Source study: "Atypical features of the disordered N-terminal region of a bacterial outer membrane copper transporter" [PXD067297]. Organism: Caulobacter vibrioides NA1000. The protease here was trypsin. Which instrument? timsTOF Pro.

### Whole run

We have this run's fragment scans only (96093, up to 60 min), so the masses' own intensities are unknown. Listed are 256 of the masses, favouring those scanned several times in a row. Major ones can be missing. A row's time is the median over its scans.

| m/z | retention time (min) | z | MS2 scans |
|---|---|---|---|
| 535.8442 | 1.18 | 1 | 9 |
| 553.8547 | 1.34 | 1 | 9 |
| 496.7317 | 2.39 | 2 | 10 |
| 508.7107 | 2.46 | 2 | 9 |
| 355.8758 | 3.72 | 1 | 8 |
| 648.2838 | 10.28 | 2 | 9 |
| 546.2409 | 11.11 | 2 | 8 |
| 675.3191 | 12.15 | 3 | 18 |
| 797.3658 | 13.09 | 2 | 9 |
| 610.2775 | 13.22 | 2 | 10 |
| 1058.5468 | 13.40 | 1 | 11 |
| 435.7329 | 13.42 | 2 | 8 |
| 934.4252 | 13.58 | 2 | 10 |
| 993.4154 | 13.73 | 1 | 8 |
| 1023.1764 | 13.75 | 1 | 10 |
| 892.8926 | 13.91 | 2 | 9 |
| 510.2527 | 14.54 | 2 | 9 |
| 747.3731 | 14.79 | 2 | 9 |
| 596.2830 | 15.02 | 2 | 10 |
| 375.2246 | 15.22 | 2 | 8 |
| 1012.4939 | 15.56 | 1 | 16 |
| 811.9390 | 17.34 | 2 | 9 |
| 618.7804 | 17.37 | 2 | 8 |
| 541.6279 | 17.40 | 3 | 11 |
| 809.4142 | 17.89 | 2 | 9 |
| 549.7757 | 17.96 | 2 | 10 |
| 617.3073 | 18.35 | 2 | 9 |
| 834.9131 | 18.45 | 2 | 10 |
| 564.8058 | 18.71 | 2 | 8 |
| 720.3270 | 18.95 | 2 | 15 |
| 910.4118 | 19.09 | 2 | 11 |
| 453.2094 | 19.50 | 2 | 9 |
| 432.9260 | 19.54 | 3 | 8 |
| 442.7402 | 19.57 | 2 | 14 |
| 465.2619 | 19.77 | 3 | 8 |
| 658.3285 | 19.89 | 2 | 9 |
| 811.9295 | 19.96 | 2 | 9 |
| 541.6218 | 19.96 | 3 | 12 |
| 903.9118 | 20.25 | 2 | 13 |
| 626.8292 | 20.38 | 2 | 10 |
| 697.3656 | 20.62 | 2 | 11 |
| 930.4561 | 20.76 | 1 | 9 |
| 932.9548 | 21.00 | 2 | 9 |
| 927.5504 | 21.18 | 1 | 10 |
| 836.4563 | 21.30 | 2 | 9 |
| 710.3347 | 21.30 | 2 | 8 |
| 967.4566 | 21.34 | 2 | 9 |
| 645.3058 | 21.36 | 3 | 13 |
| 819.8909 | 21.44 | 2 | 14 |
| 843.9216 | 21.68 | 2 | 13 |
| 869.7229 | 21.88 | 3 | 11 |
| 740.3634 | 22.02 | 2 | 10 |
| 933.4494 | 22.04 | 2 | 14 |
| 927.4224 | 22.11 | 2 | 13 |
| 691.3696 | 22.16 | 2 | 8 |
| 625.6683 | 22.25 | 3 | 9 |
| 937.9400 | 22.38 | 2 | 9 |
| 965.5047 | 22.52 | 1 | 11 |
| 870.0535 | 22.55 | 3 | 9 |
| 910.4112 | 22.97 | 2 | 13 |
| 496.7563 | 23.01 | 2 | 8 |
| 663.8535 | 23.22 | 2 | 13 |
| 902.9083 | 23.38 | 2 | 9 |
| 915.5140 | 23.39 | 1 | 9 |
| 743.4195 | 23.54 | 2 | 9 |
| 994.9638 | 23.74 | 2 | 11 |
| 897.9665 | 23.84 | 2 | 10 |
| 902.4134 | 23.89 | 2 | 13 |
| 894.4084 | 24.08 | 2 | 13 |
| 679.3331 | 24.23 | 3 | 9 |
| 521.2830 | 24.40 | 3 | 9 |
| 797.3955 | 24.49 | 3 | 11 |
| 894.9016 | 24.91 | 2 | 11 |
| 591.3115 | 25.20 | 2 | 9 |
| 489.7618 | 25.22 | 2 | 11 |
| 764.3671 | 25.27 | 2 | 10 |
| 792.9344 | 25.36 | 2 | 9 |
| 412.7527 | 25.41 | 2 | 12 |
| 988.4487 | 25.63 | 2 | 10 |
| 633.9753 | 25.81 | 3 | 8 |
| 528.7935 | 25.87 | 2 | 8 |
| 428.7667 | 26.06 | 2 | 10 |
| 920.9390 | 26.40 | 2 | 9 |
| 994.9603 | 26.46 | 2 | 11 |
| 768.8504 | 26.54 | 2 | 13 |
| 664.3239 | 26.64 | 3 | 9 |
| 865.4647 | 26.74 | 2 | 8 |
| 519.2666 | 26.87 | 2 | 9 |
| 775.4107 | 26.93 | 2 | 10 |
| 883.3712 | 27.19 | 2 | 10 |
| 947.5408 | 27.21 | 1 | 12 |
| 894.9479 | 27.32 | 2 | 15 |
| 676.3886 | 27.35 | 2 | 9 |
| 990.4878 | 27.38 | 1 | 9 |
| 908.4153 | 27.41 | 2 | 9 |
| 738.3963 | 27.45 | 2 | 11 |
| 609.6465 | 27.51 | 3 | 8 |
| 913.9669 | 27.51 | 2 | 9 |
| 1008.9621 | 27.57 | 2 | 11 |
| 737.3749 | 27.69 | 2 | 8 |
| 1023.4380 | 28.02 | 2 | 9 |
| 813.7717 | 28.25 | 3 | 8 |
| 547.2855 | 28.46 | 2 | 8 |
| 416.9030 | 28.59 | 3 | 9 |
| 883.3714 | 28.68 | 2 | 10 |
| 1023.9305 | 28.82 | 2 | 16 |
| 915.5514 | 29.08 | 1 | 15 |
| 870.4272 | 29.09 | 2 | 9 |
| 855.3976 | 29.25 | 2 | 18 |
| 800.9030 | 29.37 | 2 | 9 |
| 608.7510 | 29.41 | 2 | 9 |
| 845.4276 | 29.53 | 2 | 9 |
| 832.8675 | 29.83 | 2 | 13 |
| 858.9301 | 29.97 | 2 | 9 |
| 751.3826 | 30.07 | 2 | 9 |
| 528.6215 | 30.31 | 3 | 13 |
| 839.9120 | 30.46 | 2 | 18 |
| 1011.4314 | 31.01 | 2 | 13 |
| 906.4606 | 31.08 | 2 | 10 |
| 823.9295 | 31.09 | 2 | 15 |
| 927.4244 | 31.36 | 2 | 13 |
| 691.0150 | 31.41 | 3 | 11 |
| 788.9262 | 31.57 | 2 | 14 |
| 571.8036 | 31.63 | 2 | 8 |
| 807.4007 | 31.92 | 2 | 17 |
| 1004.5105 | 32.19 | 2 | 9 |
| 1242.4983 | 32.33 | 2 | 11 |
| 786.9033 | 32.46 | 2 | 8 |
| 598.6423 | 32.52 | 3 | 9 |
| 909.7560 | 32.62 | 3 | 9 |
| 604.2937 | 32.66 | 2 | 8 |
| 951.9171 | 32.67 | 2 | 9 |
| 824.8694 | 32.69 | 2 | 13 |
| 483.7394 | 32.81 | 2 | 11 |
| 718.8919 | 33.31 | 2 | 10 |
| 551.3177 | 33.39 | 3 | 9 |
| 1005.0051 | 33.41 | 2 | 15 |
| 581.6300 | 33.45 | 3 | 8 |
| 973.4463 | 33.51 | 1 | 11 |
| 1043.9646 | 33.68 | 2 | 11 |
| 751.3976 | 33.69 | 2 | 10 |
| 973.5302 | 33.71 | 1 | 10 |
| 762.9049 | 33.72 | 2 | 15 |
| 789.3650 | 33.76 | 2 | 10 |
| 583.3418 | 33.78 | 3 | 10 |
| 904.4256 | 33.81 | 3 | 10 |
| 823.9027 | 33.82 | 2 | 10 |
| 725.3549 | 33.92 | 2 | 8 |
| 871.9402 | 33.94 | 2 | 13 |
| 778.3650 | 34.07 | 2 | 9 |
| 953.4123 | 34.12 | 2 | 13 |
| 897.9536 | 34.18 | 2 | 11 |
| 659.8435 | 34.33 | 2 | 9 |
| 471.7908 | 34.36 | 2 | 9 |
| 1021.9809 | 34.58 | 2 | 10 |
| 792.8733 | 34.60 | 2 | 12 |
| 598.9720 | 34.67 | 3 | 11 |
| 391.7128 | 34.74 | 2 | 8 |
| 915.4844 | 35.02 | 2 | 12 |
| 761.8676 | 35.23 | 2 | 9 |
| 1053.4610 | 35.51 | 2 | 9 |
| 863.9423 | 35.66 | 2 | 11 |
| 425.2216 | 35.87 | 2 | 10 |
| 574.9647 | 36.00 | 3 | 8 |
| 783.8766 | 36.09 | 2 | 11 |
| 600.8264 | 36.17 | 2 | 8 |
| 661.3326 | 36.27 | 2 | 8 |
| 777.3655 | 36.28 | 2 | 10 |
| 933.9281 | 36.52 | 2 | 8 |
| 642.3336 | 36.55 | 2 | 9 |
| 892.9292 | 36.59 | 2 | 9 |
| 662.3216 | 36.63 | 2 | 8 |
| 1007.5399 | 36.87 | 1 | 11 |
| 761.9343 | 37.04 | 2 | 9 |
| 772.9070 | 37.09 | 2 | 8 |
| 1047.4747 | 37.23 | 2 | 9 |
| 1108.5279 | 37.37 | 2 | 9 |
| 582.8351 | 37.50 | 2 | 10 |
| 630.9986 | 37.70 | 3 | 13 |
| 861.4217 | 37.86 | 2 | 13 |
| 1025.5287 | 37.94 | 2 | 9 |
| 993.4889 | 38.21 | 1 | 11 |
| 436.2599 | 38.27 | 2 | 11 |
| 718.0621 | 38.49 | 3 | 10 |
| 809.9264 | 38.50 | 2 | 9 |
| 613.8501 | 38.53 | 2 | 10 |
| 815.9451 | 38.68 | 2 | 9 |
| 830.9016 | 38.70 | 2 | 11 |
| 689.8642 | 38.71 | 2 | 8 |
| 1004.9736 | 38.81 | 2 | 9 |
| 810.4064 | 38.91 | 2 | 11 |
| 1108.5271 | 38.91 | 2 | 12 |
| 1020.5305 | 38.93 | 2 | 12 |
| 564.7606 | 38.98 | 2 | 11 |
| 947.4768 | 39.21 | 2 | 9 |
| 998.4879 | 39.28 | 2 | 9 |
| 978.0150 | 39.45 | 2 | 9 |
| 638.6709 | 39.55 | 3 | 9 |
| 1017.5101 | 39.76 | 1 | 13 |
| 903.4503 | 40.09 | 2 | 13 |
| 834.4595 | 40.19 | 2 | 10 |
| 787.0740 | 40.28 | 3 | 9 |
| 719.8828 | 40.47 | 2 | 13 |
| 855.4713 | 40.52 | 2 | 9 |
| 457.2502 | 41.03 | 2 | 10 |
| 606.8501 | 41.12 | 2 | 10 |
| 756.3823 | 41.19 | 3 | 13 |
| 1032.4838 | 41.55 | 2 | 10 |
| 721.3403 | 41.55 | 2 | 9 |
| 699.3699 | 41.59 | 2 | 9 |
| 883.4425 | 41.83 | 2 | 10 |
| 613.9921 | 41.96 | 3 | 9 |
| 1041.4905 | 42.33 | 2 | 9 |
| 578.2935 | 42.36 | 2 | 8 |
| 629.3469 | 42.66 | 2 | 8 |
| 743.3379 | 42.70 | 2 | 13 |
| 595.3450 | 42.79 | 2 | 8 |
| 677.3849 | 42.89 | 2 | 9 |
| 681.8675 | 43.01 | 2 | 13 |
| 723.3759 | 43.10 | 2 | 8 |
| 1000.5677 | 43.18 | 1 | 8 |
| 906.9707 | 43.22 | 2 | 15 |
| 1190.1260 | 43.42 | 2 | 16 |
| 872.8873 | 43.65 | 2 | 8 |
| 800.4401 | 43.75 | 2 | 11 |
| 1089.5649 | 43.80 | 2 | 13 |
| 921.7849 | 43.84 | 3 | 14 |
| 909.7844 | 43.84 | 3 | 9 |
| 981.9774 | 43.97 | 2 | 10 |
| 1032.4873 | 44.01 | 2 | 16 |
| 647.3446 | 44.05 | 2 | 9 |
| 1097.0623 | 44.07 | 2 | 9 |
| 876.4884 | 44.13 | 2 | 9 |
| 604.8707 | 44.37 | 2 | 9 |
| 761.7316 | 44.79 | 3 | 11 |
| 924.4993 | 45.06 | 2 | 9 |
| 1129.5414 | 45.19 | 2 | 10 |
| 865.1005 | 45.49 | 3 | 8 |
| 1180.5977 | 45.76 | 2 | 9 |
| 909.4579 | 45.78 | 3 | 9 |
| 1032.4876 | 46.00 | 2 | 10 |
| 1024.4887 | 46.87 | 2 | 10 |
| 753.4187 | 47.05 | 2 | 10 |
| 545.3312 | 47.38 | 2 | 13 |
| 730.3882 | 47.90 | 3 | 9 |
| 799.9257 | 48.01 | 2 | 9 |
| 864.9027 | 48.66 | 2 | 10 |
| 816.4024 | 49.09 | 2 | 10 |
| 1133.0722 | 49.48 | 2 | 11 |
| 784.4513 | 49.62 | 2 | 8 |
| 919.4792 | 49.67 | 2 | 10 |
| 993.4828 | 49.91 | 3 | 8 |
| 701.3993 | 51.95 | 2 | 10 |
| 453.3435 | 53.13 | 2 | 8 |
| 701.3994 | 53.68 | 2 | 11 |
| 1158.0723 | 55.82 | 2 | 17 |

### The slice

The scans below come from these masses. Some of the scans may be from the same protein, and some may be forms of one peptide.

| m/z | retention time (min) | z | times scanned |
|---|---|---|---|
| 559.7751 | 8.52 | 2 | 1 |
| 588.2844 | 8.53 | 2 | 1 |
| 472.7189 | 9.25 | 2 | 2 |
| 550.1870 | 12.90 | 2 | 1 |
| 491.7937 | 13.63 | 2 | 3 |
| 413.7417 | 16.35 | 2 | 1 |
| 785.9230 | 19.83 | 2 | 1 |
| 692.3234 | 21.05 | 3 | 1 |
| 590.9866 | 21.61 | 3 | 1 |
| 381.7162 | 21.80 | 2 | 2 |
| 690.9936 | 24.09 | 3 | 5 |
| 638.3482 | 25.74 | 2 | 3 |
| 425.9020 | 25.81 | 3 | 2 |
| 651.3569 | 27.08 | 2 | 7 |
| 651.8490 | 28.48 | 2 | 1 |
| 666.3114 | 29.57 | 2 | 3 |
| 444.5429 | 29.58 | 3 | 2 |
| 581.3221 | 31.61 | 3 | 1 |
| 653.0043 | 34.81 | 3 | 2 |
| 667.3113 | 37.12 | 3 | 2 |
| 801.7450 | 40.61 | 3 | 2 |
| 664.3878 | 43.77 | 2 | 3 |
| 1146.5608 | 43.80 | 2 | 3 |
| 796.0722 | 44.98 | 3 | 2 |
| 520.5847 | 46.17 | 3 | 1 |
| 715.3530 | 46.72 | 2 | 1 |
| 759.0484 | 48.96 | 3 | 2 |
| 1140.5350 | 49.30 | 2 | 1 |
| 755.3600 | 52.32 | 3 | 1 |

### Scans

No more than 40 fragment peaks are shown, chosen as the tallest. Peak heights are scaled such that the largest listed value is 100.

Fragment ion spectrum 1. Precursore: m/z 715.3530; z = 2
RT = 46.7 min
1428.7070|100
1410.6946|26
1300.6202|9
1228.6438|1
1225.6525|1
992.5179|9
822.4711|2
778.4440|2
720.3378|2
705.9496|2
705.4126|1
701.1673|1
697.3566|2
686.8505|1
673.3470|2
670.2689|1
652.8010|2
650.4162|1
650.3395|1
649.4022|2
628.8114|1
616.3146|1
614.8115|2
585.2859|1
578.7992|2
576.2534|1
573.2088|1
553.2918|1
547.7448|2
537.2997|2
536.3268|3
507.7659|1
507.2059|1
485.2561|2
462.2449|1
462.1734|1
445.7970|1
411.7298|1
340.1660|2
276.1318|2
Labelled peaks: y4 (536.33); y5 (649.40); y6 (778.44); y11++ (686.85)
Likeliest peptide: GFGN[Deamidated]FQELYVVR [low, 40%]; GFGNFQ[Deamidated]ELYVVR [very low, 15%]; none of these [low, 45%]
Same sequence; the site is what is uncertain.
From: TonB-dependent receptor (CCNA_03023, A0A0H3CAJ6), if the peptide is right

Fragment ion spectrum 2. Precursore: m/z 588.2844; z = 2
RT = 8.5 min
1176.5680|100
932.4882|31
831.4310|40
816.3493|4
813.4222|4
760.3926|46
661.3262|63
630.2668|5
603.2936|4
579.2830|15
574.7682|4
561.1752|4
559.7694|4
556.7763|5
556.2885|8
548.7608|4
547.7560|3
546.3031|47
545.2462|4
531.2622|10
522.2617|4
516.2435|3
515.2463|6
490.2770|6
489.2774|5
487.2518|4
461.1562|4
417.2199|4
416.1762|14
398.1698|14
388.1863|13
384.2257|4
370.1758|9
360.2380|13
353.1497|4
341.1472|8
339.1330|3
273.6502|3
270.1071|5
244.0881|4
Labelled peaks: y2 (360.24); y3 (489.28); y4 (546.30); y5 (661.33); y6 (760.39); y7 (831.43); y8 (932.49); y9++ (531.26); y10++ (559.77); b3 (244.09); b5 (416.18); b6 (515.25); b7 (630.27); b9 (816.35); y7-H2O (813.42); y9-H2O++ (522.26); b5-H2O (398.17); a6 (487.25); precursor-H2O++ (579.28)
Likeliest peptide: GGETAVDGEK[Carbamidomethyl]R [moderate, 75%]; none of these [very low, 25%]
From: TonB-dependent receptor (CCNA_03023, A0A0H3CAJ6), if the peptide is right

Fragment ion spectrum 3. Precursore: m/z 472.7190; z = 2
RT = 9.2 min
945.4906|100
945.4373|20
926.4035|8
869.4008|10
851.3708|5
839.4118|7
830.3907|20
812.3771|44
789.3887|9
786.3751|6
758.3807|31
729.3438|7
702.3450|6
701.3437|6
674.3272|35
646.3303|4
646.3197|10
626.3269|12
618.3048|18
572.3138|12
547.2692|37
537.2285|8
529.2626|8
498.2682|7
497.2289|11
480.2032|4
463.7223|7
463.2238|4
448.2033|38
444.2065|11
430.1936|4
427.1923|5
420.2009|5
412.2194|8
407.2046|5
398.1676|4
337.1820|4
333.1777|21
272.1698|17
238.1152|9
Labelled peaks: y3 (333.18); y4 (448.20); y5 (547.27); y6 (618.30); y7 (701.34); y8 (830.39); y9++ (444.21); b5 (398.17); b6 (497.23); y4-H2O (430.19); y5-H2O (529.26); y8-H2O (812.38); y9-H2O (869.40); precursor-H2O++ (463.72)
Likeliest peptide: GGET[Dehydrated]AVDGEK [moderate, 75%]; GGE[Dehydrated]TAVDGEK [very low, 10%]
Same sequence; the site is what is uncertain.
From: TonB-dependent receptor (CCNA_03023, A0A0H3CAJ6)

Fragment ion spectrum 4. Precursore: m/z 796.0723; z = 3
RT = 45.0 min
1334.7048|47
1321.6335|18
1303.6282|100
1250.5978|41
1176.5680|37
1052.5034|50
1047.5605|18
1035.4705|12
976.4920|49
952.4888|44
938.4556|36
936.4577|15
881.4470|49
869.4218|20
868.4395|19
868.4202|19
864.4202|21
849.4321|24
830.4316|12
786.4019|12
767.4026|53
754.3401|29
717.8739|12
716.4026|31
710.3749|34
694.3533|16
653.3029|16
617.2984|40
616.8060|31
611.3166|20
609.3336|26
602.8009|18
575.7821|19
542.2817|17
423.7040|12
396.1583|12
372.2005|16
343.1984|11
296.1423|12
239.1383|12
Labelled peaks: y5 (609.33); y6 (710.37); y7 (767.40); y8 (881.45); y9 (952.49); y13 (1334.70); b7 (754.34); b9 (938.46); b10 (1052.50); b12 (1250.60); b13 (1321.63); y8-NH3 (864.42); y10-H2O (1047.56); b10-NH3 (1035.47); b13-H2O (1303.63)
Likeliest peptide: [Gln->pyro-Glu]-QGKEDNVLANPTALANGTLSAYR [high, 90%]
From: TonB-dependent receptor (CCNA_03023, A0A0H3CAJ6)

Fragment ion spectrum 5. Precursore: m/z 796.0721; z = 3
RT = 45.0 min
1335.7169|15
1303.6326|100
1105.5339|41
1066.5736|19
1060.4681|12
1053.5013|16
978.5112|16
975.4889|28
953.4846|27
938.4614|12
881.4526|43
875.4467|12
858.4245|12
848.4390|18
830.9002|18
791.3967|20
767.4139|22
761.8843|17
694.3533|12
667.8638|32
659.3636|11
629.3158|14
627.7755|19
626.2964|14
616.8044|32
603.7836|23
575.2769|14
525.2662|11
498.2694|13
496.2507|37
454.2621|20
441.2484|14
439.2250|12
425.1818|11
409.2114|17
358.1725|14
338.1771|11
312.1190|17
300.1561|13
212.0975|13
The same precursor as scan 4 and at about the same time. The peaks in common include that scan's b9, y7 and y8.
Labelled peaks: y2 (338.18); y3 (409.21); y4 (496.25); y7 (767.41); y8 (881.45); y13++ (667.86); b9 (938.46); b11++ (575.28); b12-H2O++ (616.80); b13-H2O (1303.63)
Likeliest peptide: [Gln->pyro-Glu]-QGKEDNVLANPTALANGTLSAYR [high, 90%]
From: TonB-dependent receptor (CCNA_03023, A0A0H3CAJ6)

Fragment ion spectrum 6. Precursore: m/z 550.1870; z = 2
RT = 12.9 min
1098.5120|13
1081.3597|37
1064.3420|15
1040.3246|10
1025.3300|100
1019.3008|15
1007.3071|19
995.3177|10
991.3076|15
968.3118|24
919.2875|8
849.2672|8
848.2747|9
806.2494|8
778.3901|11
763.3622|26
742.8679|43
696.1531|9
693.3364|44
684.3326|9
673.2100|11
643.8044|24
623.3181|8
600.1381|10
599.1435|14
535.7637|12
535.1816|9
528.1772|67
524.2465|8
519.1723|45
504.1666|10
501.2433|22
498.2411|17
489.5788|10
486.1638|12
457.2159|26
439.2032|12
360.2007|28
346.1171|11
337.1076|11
Labelled peaks: y7 (849.27); b5 (696.15); y5-NH3 (501.24); y8-NH3 (995.32)
Likeliest peptide: SYDYNTGAR plus an iron(III) ion in place of three protons (+52.911 Da), site not determined [low, 40%]; none of these [low, 60%]
From: TonB-dependent receptor (CCNA_03023, A0A0H3CAJ6), if the peptide is right

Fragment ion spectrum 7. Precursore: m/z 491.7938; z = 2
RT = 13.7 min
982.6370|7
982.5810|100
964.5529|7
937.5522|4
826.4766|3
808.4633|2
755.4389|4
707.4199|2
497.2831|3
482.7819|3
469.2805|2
Labelled peaks: y7 (755.44); y8 (826.48); b5 (497.28); b7 (707.42); b8 (808.46); y4-NH3 (469.28); precursor-H2O++ (482.78); precursor (982.58)
Likeliest peptide: RAPTAPLTR [high, 90%]
From: TonB-dependent receptor (CCNA_03023, A0A0H3CAJ6)

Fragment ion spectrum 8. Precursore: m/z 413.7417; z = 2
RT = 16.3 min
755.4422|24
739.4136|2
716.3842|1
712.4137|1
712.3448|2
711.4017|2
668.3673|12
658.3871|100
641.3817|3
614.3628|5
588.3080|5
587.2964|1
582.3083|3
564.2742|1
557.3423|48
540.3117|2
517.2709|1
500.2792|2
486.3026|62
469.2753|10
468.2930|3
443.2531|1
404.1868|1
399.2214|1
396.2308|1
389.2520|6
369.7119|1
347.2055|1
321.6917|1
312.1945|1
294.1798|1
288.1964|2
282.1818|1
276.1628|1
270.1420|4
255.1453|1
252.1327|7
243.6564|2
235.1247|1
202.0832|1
Labelled peaks: y2 (276.16); y3 (389.25); y4 (486.30); y4++ (243.66); y5 (557.34); y6 (658.39); y7 (755.44); b3 (270.14); y4-H2O (468.29); y4-NH3 (469.28); y5-NH3 (540.31); y7-NH3++ (369.71); b3-H2O (252.13); int APL (282.18); int PLT-H2O (294.18); int PLT (312.19)
Likeliest peptide: APTAPLTR [very high, 99%]
From: TonB-dependent receptor (CCNA_03023, A0A0H3CAJ6)

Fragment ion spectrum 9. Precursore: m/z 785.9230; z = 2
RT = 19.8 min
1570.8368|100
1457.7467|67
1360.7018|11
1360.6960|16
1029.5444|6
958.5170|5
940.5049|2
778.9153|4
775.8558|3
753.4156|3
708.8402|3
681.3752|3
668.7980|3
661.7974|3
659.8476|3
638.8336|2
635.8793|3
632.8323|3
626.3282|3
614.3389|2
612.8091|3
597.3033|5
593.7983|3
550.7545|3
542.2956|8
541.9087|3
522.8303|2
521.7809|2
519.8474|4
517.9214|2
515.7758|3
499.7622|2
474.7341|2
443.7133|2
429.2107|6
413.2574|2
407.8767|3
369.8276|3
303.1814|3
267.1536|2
Labelled peaks: y3 (303.18); y9 (958.52); y10 (1029.54); y13 (1360.70); y14 (1457.75); b5 (542.30); y9-H2O (940.50); b12-NH3++ (626.33); precursor (1570.84); int PPAY (429.21)
Likeliest peptide: LPPAYAGDQVAK[Carbamidomethyl]GAR [very low, 30%]; none of these [moderate, 70%]
From: TonB-dependent receptor (CCNA_03023, A0A0H3CAJ6), if the peptide is right

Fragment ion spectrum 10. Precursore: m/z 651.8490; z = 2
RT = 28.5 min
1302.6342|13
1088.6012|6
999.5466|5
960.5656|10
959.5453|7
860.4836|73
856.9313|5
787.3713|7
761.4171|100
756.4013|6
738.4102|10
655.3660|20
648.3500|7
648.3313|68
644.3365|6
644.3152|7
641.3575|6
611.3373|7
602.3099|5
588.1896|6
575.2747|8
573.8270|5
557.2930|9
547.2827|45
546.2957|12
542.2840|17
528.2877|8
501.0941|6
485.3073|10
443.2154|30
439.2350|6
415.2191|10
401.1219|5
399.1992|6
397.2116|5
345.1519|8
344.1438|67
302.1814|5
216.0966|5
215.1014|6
Labelled peaks: y5 (547.28); y6 (648.33); y7 (761.42); y8 (860.48); y9 (959.55); y10 (1088.60); y11++ (602.31); b2 (215.10); b3 (344.14); b4 (443.22); b5 (542.28); b6 (655.37); b7 (756.40); b7-H2O (738.41); a4 (415.22)
Likeliest peptide: VDEVVITGSQ[Deamidated]VR [high, 90%]
From: TonB-dependent receptor (CCNA_03023, A0A0H3CAJ6)

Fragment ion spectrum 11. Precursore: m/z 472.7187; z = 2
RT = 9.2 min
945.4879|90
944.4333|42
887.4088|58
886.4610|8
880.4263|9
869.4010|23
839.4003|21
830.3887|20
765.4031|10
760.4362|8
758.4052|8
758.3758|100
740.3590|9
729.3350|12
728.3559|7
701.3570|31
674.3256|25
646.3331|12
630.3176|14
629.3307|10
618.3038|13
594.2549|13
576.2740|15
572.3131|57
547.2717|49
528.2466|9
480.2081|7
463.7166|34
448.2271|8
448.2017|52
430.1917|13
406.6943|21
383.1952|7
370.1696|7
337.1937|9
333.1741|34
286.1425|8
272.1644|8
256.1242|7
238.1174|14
Labelled peaks: y3 (333.17); y4 (448.20); y5 (547.27); y6 (618.30); y7 (701.36); y8 (830.39); y9 (887.41); y4-H2O (430.19); y8-H2O++ (406.69); y9-H2O (869.40); b7-H2O (594.25); precursor-H2O++ (463.72); precursor (944.43)
Likeliest peptide: GGET[Dehydrated]AVDGEK [high, 85%]; none of these [very low, 15%]
From: TonB-dependent receptor (CCNA_03023, A0A0H3CAJ6)

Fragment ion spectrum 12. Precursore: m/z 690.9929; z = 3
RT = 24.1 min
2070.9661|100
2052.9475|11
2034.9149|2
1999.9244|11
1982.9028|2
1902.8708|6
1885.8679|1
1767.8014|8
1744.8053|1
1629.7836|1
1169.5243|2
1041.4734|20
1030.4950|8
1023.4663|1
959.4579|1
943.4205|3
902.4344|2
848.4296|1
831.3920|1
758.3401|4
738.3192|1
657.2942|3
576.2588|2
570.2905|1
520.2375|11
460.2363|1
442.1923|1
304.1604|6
Labelled peaks: y2 (304.16); y4 (520.24); y5 (657.29); y6 (758.34); y8 (1041.47); y9 (1169.52); y13 (1629.78); y14 (1744.81); y16 (1902.87); y17 (1999.92); b5 (442.19); b6 (570.29); b8 (831.39); b9 (902.43); b10 (1030.50); b16 (1767.80); y8-H2O (1023.47); y9-H2O++ (576.26); y16-NH3 (1885.87); y16-NH3++ (943.42); y17-NH3 (1982.90); precursor (2070.97); int PWTHTD (738.32)
Likeliest peptide: APSADKNFAQPWTHTDER [very high, 99%]
From: TonB-dependent receptor (CCNA_03023, A0A0H3CAJ6)

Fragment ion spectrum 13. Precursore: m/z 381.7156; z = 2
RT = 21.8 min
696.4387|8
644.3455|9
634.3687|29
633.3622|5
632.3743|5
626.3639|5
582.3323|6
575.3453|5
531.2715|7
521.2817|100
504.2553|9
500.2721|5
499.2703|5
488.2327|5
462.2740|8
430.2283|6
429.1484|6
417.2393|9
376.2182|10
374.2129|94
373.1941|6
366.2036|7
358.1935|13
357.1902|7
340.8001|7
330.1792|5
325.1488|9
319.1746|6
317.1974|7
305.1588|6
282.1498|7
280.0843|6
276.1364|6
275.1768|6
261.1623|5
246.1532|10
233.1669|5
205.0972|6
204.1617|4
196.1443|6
Labelled peaks: y2 (246.15); y3 (317.20); y4 (374.21); y5 (521.28); y6 (634.37); y4-NH3 (357.19); y5-NH3 (504.26); b5-H2O (499.27); int FG (205.10)
Likeliest peptide: QLFGAAR [very high, 99%]
From: TonB-dependent receptor (CCNA_03023, A0A0H3CAJ6)

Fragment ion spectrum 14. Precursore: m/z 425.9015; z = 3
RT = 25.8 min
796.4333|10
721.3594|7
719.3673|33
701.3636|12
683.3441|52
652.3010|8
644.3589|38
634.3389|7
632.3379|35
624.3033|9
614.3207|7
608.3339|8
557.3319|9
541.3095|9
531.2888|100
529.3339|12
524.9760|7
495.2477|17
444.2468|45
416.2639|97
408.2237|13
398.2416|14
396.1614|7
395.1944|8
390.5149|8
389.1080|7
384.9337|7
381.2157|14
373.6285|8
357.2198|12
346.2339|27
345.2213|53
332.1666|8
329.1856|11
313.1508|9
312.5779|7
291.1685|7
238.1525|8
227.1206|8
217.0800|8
Labelled peaks: y3 (345.22); y4 (416.26); y5 (531.29); y6 (632.34); y7 (719.37); b4 (444.25); b5 (557.33); b6 (644.36); y6-H2O (614.32); y7-H2O (701.36); y8-NH3++ (408.22); b3-H2O (313.15); a5 (529.33); int TD (217.08)
Likeliest peptide: KDSILSTDAGLR [very high, 99%]
From: TonB-dependent receptor (CCNA_03023, A0A0H3CAJ6)

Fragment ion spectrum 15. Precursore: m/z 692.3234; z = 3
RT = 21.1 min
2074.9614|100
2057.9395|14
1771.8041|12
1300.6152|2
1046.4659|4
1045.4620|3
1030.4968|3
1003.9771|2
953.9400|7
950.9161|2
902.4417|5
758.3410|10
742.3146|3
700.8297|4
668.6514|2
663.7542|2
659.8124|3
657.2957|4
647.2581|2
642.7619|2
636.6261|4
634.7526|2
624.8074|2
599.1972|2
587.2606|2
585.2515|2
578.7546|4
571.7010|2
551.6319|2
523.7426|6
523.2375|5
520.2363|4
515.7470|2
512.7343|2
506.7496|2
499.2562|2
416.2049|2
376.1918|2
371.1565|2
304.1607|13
Against scan 12, this peptide measures about 3.99 Da heavier. The peaks in common include scan 12's b9, b10, y2, y4, y5 and y6. Moved by the same mass: that scan's b16 to 1771.80, y8 to 1045.46.
Labelled peaks: y2 (304.16); y4 (520.24); y5 (657.30); y6 (758.34); y8 (1045.46); y8++ (523.24); y9++ (587.26); y16++ (953.94); b8++ (416.20); b9 (902.44); b10 (1030.50); b10++ (515.75); b16 (1771.80); b17++ (950.92); y6-NH3++ (371.16); y9-NH3++ (578.75); b10-H2O++ (506.75); b12-NH3 (1300.62); b13-H2O++ (700.83); precursor (2074.96); int PW[Trp->Kynurenin]THTD (742.31); y8++ iso1 (523.74); y8 iso1 (1046.47)
Likeliest peptide: APSADKNFAQPW[Trp->Kynurenin]THTDER [high, 85%]; none of these [very low, 15%]
From: TonB-dependent receptor (CCNA_03023, A0A0H3CAJ6)

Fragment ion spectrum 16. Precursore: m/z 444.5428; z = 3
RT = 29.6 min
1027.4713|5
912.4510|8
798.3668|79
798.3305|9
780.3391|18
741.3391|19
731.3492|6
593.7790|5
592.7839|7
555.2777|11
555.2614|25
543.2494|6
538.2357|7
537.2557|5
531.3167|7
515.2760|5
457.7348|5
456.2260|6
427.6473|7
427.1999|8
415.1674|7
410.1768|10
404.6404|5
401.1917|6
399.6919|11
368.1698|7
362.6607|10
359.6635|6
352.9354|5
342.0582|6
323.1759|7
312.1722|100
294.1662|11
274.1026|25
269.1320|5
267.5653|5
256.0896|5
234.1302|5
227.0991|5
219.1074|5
Labelled peaks: y2 (312.17); y3 (427.20); y4 (555.26); y5 (741.34); y6 (798.37); y6++ (399.69); y7++ (456.23); y10++ (592.78); y2-H2O (294.17); y3-NH3 (410.18); y4-H2O (537.26); y4-NH3 (538.24); y4-H2O++ (269.13); y5-NH3++ (362.66); y6-H2O (780.34); int SAD-H2O (256.09); int SAD (274.10)
Likeliest peptide: FSADLGWQDHR [very high, 99%]
From: TonB-dependent receptor (CCNA_03023, A0A0H3CAJ6)

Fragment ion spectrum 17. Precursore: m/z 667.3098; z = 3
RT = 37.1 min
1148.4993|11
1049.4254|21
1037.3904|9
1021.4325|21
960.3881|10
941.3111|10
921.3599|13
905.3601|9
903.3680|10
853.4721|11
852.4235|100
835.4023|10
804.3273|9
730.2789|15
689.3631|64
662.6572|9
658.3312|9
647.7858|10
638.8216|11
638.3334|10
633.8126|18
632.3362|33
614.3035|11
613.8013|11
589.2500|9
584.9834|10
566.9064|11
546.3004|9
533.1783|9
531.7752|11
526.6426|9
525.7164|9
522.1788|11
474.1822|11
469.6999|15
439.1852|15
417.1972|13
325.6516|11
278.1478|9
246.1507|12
Labelled peaks: y6 (632.34); y7 (689.36); y8 (852.42); b9 (921.36); b10 (1049.43); b11 (1148.50); y8-NH3 (835.40); b9-H2O (903.37); a10 (1021.43)
Likeliest peptide: FTAGWDGGEQVYGSADIAR [high, 90%]
From: TonB-dependent receptor (CCNA_03023, A0A0H3CAJ6)

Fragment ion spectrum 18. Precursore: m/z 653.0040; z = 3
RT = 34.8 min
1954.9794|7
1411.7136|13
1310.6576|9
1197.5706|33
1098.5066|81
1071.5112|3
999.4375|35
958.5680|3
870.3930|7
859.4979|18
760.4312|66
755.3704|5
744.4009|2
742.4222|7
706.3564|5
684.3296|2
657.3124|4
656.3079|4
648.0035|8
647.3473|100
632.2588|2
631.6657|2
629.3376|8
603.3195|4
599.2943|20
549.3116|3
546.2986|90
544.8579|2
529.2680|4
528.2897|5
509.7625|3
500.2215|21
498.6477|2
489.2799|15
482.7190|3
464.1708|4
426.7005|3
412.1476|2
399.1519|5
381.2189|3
Labelled peaks: y4 (489.28); y5 (546.30); y6 (647.35); y7 (760.43); y8 (859.50); y9 (958.57); b4 (399.15); b6 (656.31); b7 (755.37); b8 (870.39); b9 (999.44); b9++ (500.22); b10 (1098.51); b11 (1197.57); b11++ (599.29); b12 (1310.66); b13 (1411.71); b13++ (706.36); y5-H2O (528.29); y5-NH3 (529.27); y6-H2O (629.34); y7-H2O (742.42); b8-H2O++ (426.70)
Likeliest peptide: [Gln->pyro-Glu]-QADTTRVDEVVITGSQVR [very high, 99%]
From: TonB-dependent receptor (CCNA_03023, A0A0H3CAJ6)

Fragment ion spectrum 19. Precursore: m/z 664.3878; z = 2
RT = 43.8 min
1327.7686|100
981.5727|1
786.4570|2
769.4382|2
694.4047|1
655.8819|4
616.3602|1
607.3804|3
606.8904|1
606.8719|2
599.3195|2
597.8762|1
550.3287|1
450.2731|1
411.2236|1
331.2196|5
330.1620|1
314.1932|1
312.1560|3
Labelled peaks: y2 (331.22); y5 (616.36); y7 (786.46); y8++ (450.27); y10++ (550.33); y11++ (606.87); b3 (330.16); b8 (769.44); y2-NH3 (314.19); y5-NH3 (599.32); y9-NH3 (981.57); y11-H2O++ (597.88); b3-H2O (312.16); b4-H2O (411.22); b7-H2O (694.40); precursor-NH3++ (655.88); precursor (1327.77)
Likeliest peptide: DLTVLGLGLDRR [very high, 99%]
From: TonB-dependent receptor (CCNA_03023, A0A0H3CAJ6)

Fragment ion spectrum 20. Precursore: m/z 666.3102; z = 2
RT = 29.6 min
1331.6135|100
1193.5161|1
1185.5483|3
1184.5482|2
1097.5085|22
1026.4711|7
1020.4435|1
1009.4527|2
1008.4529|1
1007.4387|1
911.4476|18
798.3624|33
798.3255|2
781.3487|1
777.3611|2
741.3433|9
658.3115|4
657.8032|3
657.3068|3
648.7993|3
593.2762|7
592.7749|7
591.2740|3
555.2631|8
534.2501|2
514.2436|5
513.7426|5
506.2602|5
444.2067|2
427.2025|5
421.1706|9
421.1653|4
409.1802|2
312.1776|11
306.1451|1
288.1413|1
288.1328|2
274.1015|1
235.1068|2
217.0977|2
The same neutral mass as scan 16, at another charge and at about the same time. Recurring here: scan 16's y2, y3, y4, y5, y6 and y10++.
Labelled peaks: y2 (312.18); y3 (427.20); y4 (555.26); y5 (741.34); y6 (798.36); y7 (911.45); y8 (1026.47); y8++ (513.74); y9 (1097.51); y10 (1184.55); y10++ (592.77); b2 (235.11); b3 (306.15); b4 (421.17); b5 (534.25); b6 (591.27); b7 (777.36); b9 (1020.44); y6-NH3 (781.35); y8-H2O (1008.45); y8-NH3 (1009.45); b2-H2O (217.10); b3-H2O (288.13); a5 (506.26); precursor-H2O++ (657.31); precursor-NH3++ (657.80); precursor (1331.61); int SAD (274.10); y8++ iso1 (514.24); y10++ iso1 (593.28)
Likeliest peptide: FSADLGWQDHR [very high, 99%]
From: TonB-dependent receptor (CCNA_03023, A0A0H3CAJ6)

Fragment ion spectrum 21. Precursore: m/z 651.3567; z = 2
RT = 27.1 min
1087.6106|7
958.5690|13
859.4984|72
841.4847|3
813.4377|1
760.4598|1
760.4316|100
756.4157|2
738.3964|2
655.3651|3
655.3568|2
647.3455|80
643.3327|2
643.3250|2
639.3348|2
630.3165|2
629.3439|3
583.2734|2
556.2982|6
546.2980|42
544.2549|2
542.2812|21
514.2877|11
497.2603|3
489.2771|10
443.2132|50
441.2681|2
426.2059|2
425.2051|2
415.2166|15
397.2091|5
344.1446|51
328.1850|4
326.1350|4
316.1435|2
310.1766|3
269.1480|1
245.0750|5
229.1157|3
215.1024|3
Relative to scan 10, the neutral mass is about 0.98 Da lighter. The peaks in common include scan 10's b2, b3, b4, b5, b6 and b7. Moved by the same mass: scan 10's y5 to 546.30, y6 to 647.35, y7 to 760.43, y8 to 859.50, y9 to 958.57.
Labelled peaks: y4 (489.28); y5 (546.30); y6 (647.35); y7 (760.43); y8 (859.50); y9 (958.57); y10 (1087.61); b2 (215.10); b3 (344.14); b4 (443.21); b5 (542.28); b6 (655.37); b7 (756.42); b8 (813.44); y6-NH3 (630.32); y8-H2O (841.48); b3-H2O (326.14); b4-H2O (425.21); b7-H2O (738.40); a4 (415.22); a5 (514.29); int EV (229.12); int DE (245.08); int EVV-H2O (310.18); int EVV (328.19); int EVVI (441.27)
Likeliest peptide: VDEVVITGSQVR [very high, 99%]
From: TonB-dependent receptor (CCNA_03023, A0A0H3CAJ6)

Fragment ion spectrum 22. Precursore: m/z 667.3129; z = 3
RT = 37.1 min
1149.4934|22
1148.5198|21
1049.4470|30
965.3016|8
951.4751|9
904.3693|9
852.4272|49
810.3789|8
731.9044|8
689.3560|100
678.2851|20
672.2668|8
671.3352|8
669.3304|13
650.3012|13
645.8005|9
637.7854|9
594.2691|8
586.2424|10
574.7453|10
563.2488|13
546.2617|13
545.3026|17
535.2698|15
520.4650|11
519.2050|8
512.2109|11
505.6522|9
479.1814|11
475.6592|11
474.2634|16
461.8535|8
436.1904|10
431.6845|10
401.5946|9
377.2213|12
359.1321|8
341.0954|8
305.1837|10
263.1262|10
Same precursor as scan 17 and at about the same time. Shared peaks include scan 17's b10, b11, y7 and y8.
Labelled peaks: y4 (474.26); y5 (545.30); y7 (689.36); y8 (852.43); y9 (951.48); b6 (678.29); b10 (1049.45); b11 (1148.52); y7-H2O (671.34); int GWD (359.13)
Likeliest peptide: FTAGWDGGEQVYGSADIAR [high, 90%]
From: TonB-dependent receptor (CCNA_03023, A0A0H3CAJ6)

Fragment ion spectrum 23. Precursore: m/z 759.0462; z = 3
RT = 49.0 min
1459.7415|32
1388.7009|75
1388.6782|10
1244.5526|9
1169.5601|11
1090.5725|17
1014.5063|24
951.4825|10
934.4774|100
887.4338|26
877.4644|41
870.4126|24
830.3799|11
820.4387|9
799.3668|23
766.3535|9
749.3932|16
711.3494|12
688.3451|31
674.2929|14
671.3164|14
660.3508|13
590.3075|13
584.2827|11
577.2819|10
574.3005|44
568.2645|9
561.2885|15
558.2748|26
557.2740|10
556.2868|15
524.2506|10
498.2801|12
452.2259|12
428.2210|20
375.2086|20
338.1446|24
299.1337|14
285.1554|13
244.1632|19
Labelled peaks: y2 (244.16); y3 (375.21); y6 (749.39); y7 (820.44); y8 (877.46); y9 (934.48); y11 (1090.57); y15 (1388.70); y16 (1459.74); b6 (574.30); b7 (688.35); b10 (887.43); b6-H2O (556.29); b6-NH3 (557.27); b7-NH3 (671.32); b9-NH3 (799.37); b10-NH3 (870.41); a7 (660.35); int LNG (285.16); int PGGS (299.13)
Likeliest peptide: GANAFLNGAAPGGSGVGGAFNLMPK [high, 90%]
From: TonB-dependent receptor (CCNA_03023, A0A0H3CAJ6)

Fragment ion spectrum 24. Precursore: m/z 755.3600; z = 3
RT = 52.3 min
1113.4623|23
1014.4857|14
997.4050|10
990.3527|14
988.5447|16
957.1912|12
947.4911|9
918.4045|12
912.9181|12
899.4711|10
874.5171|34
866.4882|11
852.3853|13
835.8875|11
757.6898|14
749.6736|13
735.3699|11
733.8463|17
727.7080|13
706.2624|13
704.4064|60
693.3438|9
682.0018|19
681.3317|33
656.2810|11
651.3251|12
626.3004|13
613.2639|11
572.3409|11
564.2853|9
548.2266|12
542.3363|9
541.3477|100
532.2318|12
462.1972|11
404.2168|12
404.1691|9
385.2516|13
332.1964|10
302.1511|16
Labelled peaks: y3 (385.25); y5 (541.35); y6 (704.41); y8 (874.52); y9 (988.54); b3 (302.15); b5 (564.29); b6 (651.33); b10 (1113.46)
Likeliest peptide: GFPVYSDDMTYNGLYGVLPR [high, 90%]
From: TonB-dependent receptor (CCNA_03023, A0A0H3CAJ6)

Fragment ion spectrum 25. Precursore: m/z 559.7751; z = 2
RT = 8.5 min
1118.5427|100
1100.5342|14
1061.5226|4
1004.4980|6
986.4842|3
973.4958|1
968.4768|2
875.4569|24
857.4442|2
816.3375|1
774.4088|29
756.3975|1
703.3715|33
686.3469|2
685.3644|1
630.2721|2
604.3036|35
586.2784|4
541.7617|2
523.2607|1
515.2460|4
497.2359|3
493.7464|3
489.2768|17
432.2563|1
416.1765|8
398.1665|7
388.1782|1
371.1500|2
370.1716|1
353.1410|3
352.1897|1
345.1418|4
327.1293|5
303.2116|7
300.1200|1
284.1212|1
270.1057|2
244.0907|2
Against scan 11, the neutral mass is about 174.11 Da heavier. Moved by the same mass: scan 11's y7 to 875.46 (y8 here), y8 to 1004.50 (y9 here), y9 to 1061.52 (y10 here).
Labelled peaks: y2 (303.21); y3 (432.26); y4 (489.28); y5 (604.30); y6 (703.37); y6++ (352.19); y7 (774.41); y8 (875.46); y9 (1004.50); y10 (1061.52); b3 (244.09); b4 (345.14); b5 (416.18); b6 (515.25); b7 (630.27); b9 (816.34); y6-H2O (685.36); y6-NH3 (686.35); y7-H2O (756.40); y8-H2O (857.44); y9-H2O (986.48); y9-H2O++ (493.75); b4-H2O (327.13); b5-H2O (398.17); b6-H2O (497.24); precursor (1118.54)
Likeliest peptide: GGETAVDGEKR [very high, 99%]
From: TonB-dependent receptor (CCNA_03023, A0A0H3CAJ6)

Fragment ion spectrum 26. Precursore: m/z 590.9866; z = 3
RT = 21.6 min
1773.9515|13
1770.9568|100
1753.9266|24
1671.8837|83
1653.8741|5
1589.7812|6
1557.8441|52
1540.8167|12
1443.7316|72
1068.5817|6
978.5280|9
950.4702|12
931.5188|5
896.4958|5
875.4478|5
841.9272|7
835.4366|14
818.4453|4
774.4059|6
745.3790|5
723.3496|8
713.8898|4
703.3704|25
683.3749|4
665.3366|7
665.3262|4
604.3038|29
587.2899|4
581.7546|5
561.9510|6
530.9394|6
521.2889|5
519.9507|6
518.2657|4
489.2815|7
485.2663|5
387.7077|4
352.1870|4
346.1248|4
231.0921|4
Against scan 25, the neutral mass is about 652.40 Da heavier. Shared peaks include scan 25's y4, y5, y6, y6++, y7 and y8. Moved by the same mass: scan 25's b3 to 896.50 (b9 here), b5 to 1068.58 (b11 here).
Labelled peaks: y4 (489.28); y5 (604.30); y6 (703.37); y6++ (352.19); y7 (774.41); y7++ (387.71); y8 (875.45); y15 (1557.84); y15+++ (519.95); y16 (1671.88); b9 (896.50); b11 (1068.58); y5-NH3 (587.29); y15-NH3 (1540.82); y16-H2O (1653.87)
Likeliest peptide: VNLGLRGGETAVDGEKR [high, 90%]
From: TonB-dependent receptor (CCNA_03023, A0A0H3CAJ6)
Another precursor seems to contribute: TEDLGGSQFAR (2+, m/z 590.78): b3 (346.12); y6 (665.34); y8 (835.44); y9 (950.47)

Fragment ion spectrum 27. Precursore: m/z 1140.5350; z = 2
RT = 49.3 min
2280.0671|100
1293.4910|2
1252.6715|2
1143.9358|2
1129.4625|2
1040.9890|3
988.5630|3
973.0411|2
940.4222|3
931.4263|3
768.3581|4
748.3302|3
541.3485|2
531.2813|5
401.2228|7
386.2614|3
Relative to scan 24, this peptide measures about 16.00 Da heavier. Shared peaks include scan 24's y5 and y9. Moved by the same mass: that scan's b10 to 1129.46.
Labelled peaks: y5 (541.35); y9 (988.56); y11 (1252.67); y16++ (940.42); b4 (401.22); b10 (1129.46); y16-H2O++ (931.43); b7-H2O (748.33); precursor (2280.07)
Likeliest peptide: GFPVYSDDM[Oxidation]TYNGLYGVLPR [high, 90%]
From: TonB-dependent receptor (CCNA_03023, A0A0H3CAJ6)

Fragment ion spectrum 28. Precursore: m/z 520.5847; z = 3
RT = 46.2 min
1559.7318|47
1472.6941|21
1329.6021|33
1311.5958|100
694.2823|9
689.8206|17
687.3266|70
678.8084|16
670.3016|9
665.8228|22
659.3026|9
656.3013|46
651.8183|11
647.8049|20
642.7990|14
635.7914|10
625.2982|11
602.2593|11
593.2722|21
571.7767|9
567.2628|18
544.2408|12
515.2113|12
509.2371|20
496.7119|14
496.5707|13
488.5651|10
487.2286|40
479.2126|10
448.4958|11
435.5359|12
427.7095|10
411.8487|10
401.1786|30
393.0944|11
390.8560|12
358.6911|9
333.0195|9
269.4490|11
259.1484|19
Labelled peaks: none made
Likeliest peptide: no reliable match

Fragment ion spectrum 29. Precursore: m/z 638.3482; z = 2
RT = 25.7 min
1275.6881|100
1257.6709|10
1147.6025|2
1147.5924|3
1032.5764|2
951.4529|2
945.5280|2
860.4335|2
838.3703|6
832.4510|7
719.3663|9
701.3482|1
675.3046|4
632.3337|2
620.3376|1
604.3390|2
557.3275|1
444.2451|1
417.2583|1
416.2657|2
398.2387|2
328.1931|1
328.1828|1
Same neutral mass as scan 14, in a different charge state and at about the same time. Shared peaks include scan 14's b4, b5, y6 and y7.
Labelled peaks: y6 (632.33); y7 (719.37); y8 (832.45); y9 (945.53); y11 (1147.59); b4 (444.25); b5 (557.33); b8 (860.43); y3-NH3 (328.19); precursor (1275.69)
Likeliest peptide: KDSILSTDAGLR [very high, 99%]
From: TonB-dependent receptor (CCNA_03023, A0A0H3CAJ6)

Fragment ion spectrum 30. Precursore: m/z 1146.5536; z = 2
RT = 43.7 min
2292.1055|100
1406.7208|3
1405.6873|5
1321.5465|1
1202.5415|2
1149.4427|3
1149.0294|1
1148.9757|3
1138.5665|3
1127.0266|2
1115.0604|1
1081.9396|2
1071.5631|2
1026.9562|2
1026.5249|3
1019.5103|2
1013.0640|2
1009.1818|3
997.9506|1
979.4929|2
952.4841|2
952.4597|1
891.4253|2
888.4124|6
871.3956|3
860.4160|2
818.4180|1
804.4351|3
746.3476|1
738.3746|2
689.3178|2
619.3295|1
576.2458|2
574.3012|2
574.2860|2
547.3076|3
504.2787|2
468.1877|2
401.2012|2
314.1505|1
Labelled peaks: y4 (504.28); y16++ (738.37); b4 (314.15); b6 (574.30); b7 (689.32); b8 (746.35); b10 (888.41); b10-NH3 (871.40); precursor (2292.11)
Likeliest peptide: GANAFLN[Deamidated]GAAPGGSGVGGAFNLM[Oxidation]PK [moderate, 65%]; GANAFLN[Deamidated]GAAP[Oxidation]GGSGVGGAFNLMPK [very low, 15%]; none of these [very low, 20%]
Same sequence; the site is what is uncertain.
From: TonB-dependent receptor (CCNA_03023, A0A0H3CAJ6)

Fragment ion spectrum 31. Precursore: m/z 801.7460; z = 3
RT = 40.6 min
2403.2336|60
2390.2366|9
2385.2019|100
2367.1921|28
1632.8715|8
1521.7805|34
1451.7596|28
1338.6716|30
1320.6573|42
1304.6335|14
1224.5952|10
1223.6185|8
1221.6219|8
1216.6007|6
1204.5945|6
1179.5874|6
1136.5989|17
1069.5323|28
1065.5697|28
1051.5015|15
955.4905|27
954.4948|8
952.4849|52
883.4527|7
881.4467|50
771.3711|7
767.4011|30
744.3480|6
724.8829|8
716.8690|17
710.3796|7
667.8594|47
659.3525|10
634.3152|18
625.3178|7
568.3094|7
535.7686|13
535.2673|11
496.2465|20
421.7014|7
Compared with scan 4, the neutral mass is about 17.02 Da heavier. Shared peaks include that scan's y6, y7, y8 and y9. Shifted by that mass: that scan's b7 to 771.37, b9 to 955.49, b10 to 1069.53, b13 to 1338.67.
Labelled peaks: y4 (496.25); y6 (710.38); y7 (767.40); y8 (881.45); y9 (952.48); y10 (1065.57); y11 (1136.60); y13++ (667.86); y14++ (724.88); y16 (1632.87); b7 (771.37); b9 (955.49); b10 (1069.53); b10++ (535.27); b12++ (634.32); b13 (1338.67); b14 (1451.76); b19++ (954.49); y13-NH3++ (659.35); b10-H2O (1051.50); b12-H2O++ (625.32); b13-H2O (1320.66); precursor (2403.23); int PTALAN (568.31); b10++ iso1 (535.77)
Likeliest peptide: QGKEDNVLANPTALANGTLSAYR [high, 90%]
From: TonB-dependent receptor (CCNA_03023, A0A0H3CAJ6)

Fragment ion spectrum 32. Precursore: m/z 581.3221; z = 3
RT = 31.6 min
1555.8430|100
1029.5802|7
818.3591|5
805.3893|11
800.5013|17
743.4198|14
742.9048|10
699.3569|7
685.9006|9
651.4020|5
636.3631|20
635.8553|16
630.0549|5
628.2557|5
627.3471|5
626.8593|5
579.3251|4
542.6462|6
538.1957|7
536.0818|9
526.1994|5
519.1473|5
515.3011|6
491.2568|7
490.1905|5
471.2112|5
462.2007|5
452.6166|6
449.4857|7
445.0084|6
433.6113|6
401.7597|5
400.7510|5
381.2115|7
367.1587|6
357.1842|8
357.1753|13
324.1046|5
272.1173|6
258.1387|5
Labelled peaks: y7 (800.50); y7++ (400.75); y9 (1029.58); y10++ (579.33); y11++ (635.86); y13++ (742.90); y14 (1555.84); y11-H2O++ (626.86); y11-NH3++ (627.35); y11++ iso1 (636.36)
Likeliest peptide: SVADVLQNDPTVRVTK [high, 90%]
From: TonB-dependent receptor (CCNA_03023, A0A0H3CAJ6)

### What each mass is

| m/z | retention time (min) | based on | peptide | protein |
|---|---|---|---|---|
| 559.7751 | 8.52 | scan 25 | GGETAVDGEKR | TonB-dependent receptor (A0A0H3CAJ6) |
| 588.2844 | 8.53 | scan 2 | GGETAVDGEK[Carbamidomethyl]R (uncertain) | TonB-dependent receptor (A0A0H3CAJ6), if the peptide is right |
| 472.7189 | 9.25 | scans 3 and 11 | GGET[Dehydrated]AVDGEK | TonB-dependent receptor (A0A0H3CAJ6) |
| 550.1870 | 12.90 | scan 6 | SYDYNTGAR, carrying an iron(III) ion in place of three protons (+52.911 Da) at an undetermined site (only a guess) | TonB-dependent receptor (A0A0H3CAJ6), if the peptide is right |
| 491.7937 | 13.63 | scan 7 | RAPTAPLTR | TonB-dependent receptor (A0A0H3CAJ6) |
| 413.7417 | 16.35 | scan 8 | APTAPLTR | TonB-dependent receptor (A0A0H3CAJ6) |
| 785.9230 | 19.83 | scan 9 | LPPAYAGDQVAK[Carbamidomethyl]GAR (only a guess) | TonB-dependent receptor (A0A0H3CAJ6), if the peptide is right |
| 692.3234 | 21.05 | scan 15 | APSADKNFAQPW[Trp->Kynurenin]THTDER | TonB-dependent receptor (A0A0H3CAJ6) |
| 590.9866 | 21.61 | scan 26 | VNLGLRGGETAVDGEKR | TonB-dependent receptor (A0A0H3CAJ6) |
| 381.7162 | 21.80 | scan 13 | QLFGAAR | TonB-dependent receptor (A0A0H3CAJ6) |
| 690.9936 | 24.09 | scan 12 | APSADKNFAQPWTHTDER | TonB-dependent receptor (A0A0H3CAJ6) |
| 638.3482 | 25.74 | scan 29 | KDSILSTDAGLR | TonB-dependent receptor (A0A0H3CAJ6) |
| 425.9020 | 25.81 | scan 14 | KDSILSTDAGLR | TonB-dependent receptor (A0A0H3CAJ6) |
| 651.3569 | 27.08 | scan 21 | VDEVVITGSQVR | TonB-dependent receptor (A0A0H3CAJ6) |
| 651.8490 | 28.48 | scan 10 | VDEVVITGSQ[Deamidated]VR | TonB-dependent receptor (A0A0H3CAJ6) |
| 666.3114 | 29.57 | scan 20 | FSADLGWQDHR | TonB-dependent receptor (A0A0H3CAJ6) |
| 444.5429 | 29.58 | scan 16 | FSADLGWQDHR | TonB-dependent receptor (A0A0H3CAJ6) |
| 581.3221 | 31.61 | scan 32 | SVADVLQNDPTVRVTK | TonB-dependent receptor (A0A0H3CAJ6) |
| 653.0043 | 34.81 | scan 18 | [Gln->pyro-Glu]-QADTTRVDEVVITGSQVR | TonB-dependent receptor (A0A0H3CAJ6) |
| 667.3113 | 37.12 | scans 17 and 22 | FTAGWDGGEQVYGSADIAR | TonB-dependent receptor (A0A0H3CAJ6) |
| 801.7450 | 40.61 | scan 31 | QGKEDNVLANPTALANGTLSAYR | TonB-dependent receptor (A0A0H3CAJ6) |
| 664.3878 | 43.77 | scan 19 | DLTVLGLGLDRR | TonB-dependent receptor (A0A0H3CAJ6) |
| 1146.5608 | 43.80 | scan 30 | GANAFLN[Deamidated]GAAPGGSGVGGAFNLM[Oxidation]PK (site uncertain) | TonB-dependent receptor (A0A0H3CAJ6) |
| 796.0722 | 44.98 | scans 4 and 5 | [Gln->pyro-Glu]-QGKEDNVLANPTALANGTLSAYR | TonB-dependent receptor (A0A0H3CAJ6) |
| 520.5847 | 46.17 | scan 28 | not assigned | - |
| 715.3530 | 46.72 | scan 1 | GFGN[Deamidated]FQELYVVR (only a guess) | TonB-dependent receptor (A0A0H3CAJ6), if the peptide is right |
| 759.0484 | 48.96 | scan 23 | GANAFLNGAAPGGSGVGGAFNLMPK | TonB-dependent receptor (A0A0H3CAJ6) |
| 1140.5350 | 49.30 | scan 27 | GFPVYSDDM[Oxidation]TYNGLYGVLPR | TonB-dependent receptor (A0A0H3CAJ6) |
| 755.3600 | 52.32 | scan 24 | GFPVYSDDMTYNGLYGVLPR | TonB-dependent receptor (A0A0H3CAJ6) |

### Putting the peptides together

- Scans 3, 4, 5, 7, 8, 10, 11, 12, 13, 14, 15, 16, 17, 18, 19, 20, 21, 22, 23, 24, 25, 26, 27, 29, 30, 31 and 32: 17 peptides of TonB-dependent receptor (CCNA_03023, A0A0H3CAJ6). These scans cover residues 26-43, 89-104, 117-136, 152-204, 216-244, 250-260, 277-301, 320-342 and 348-359 of its 721 residues. Scans 1, 2, 6 and 9 may belong here too.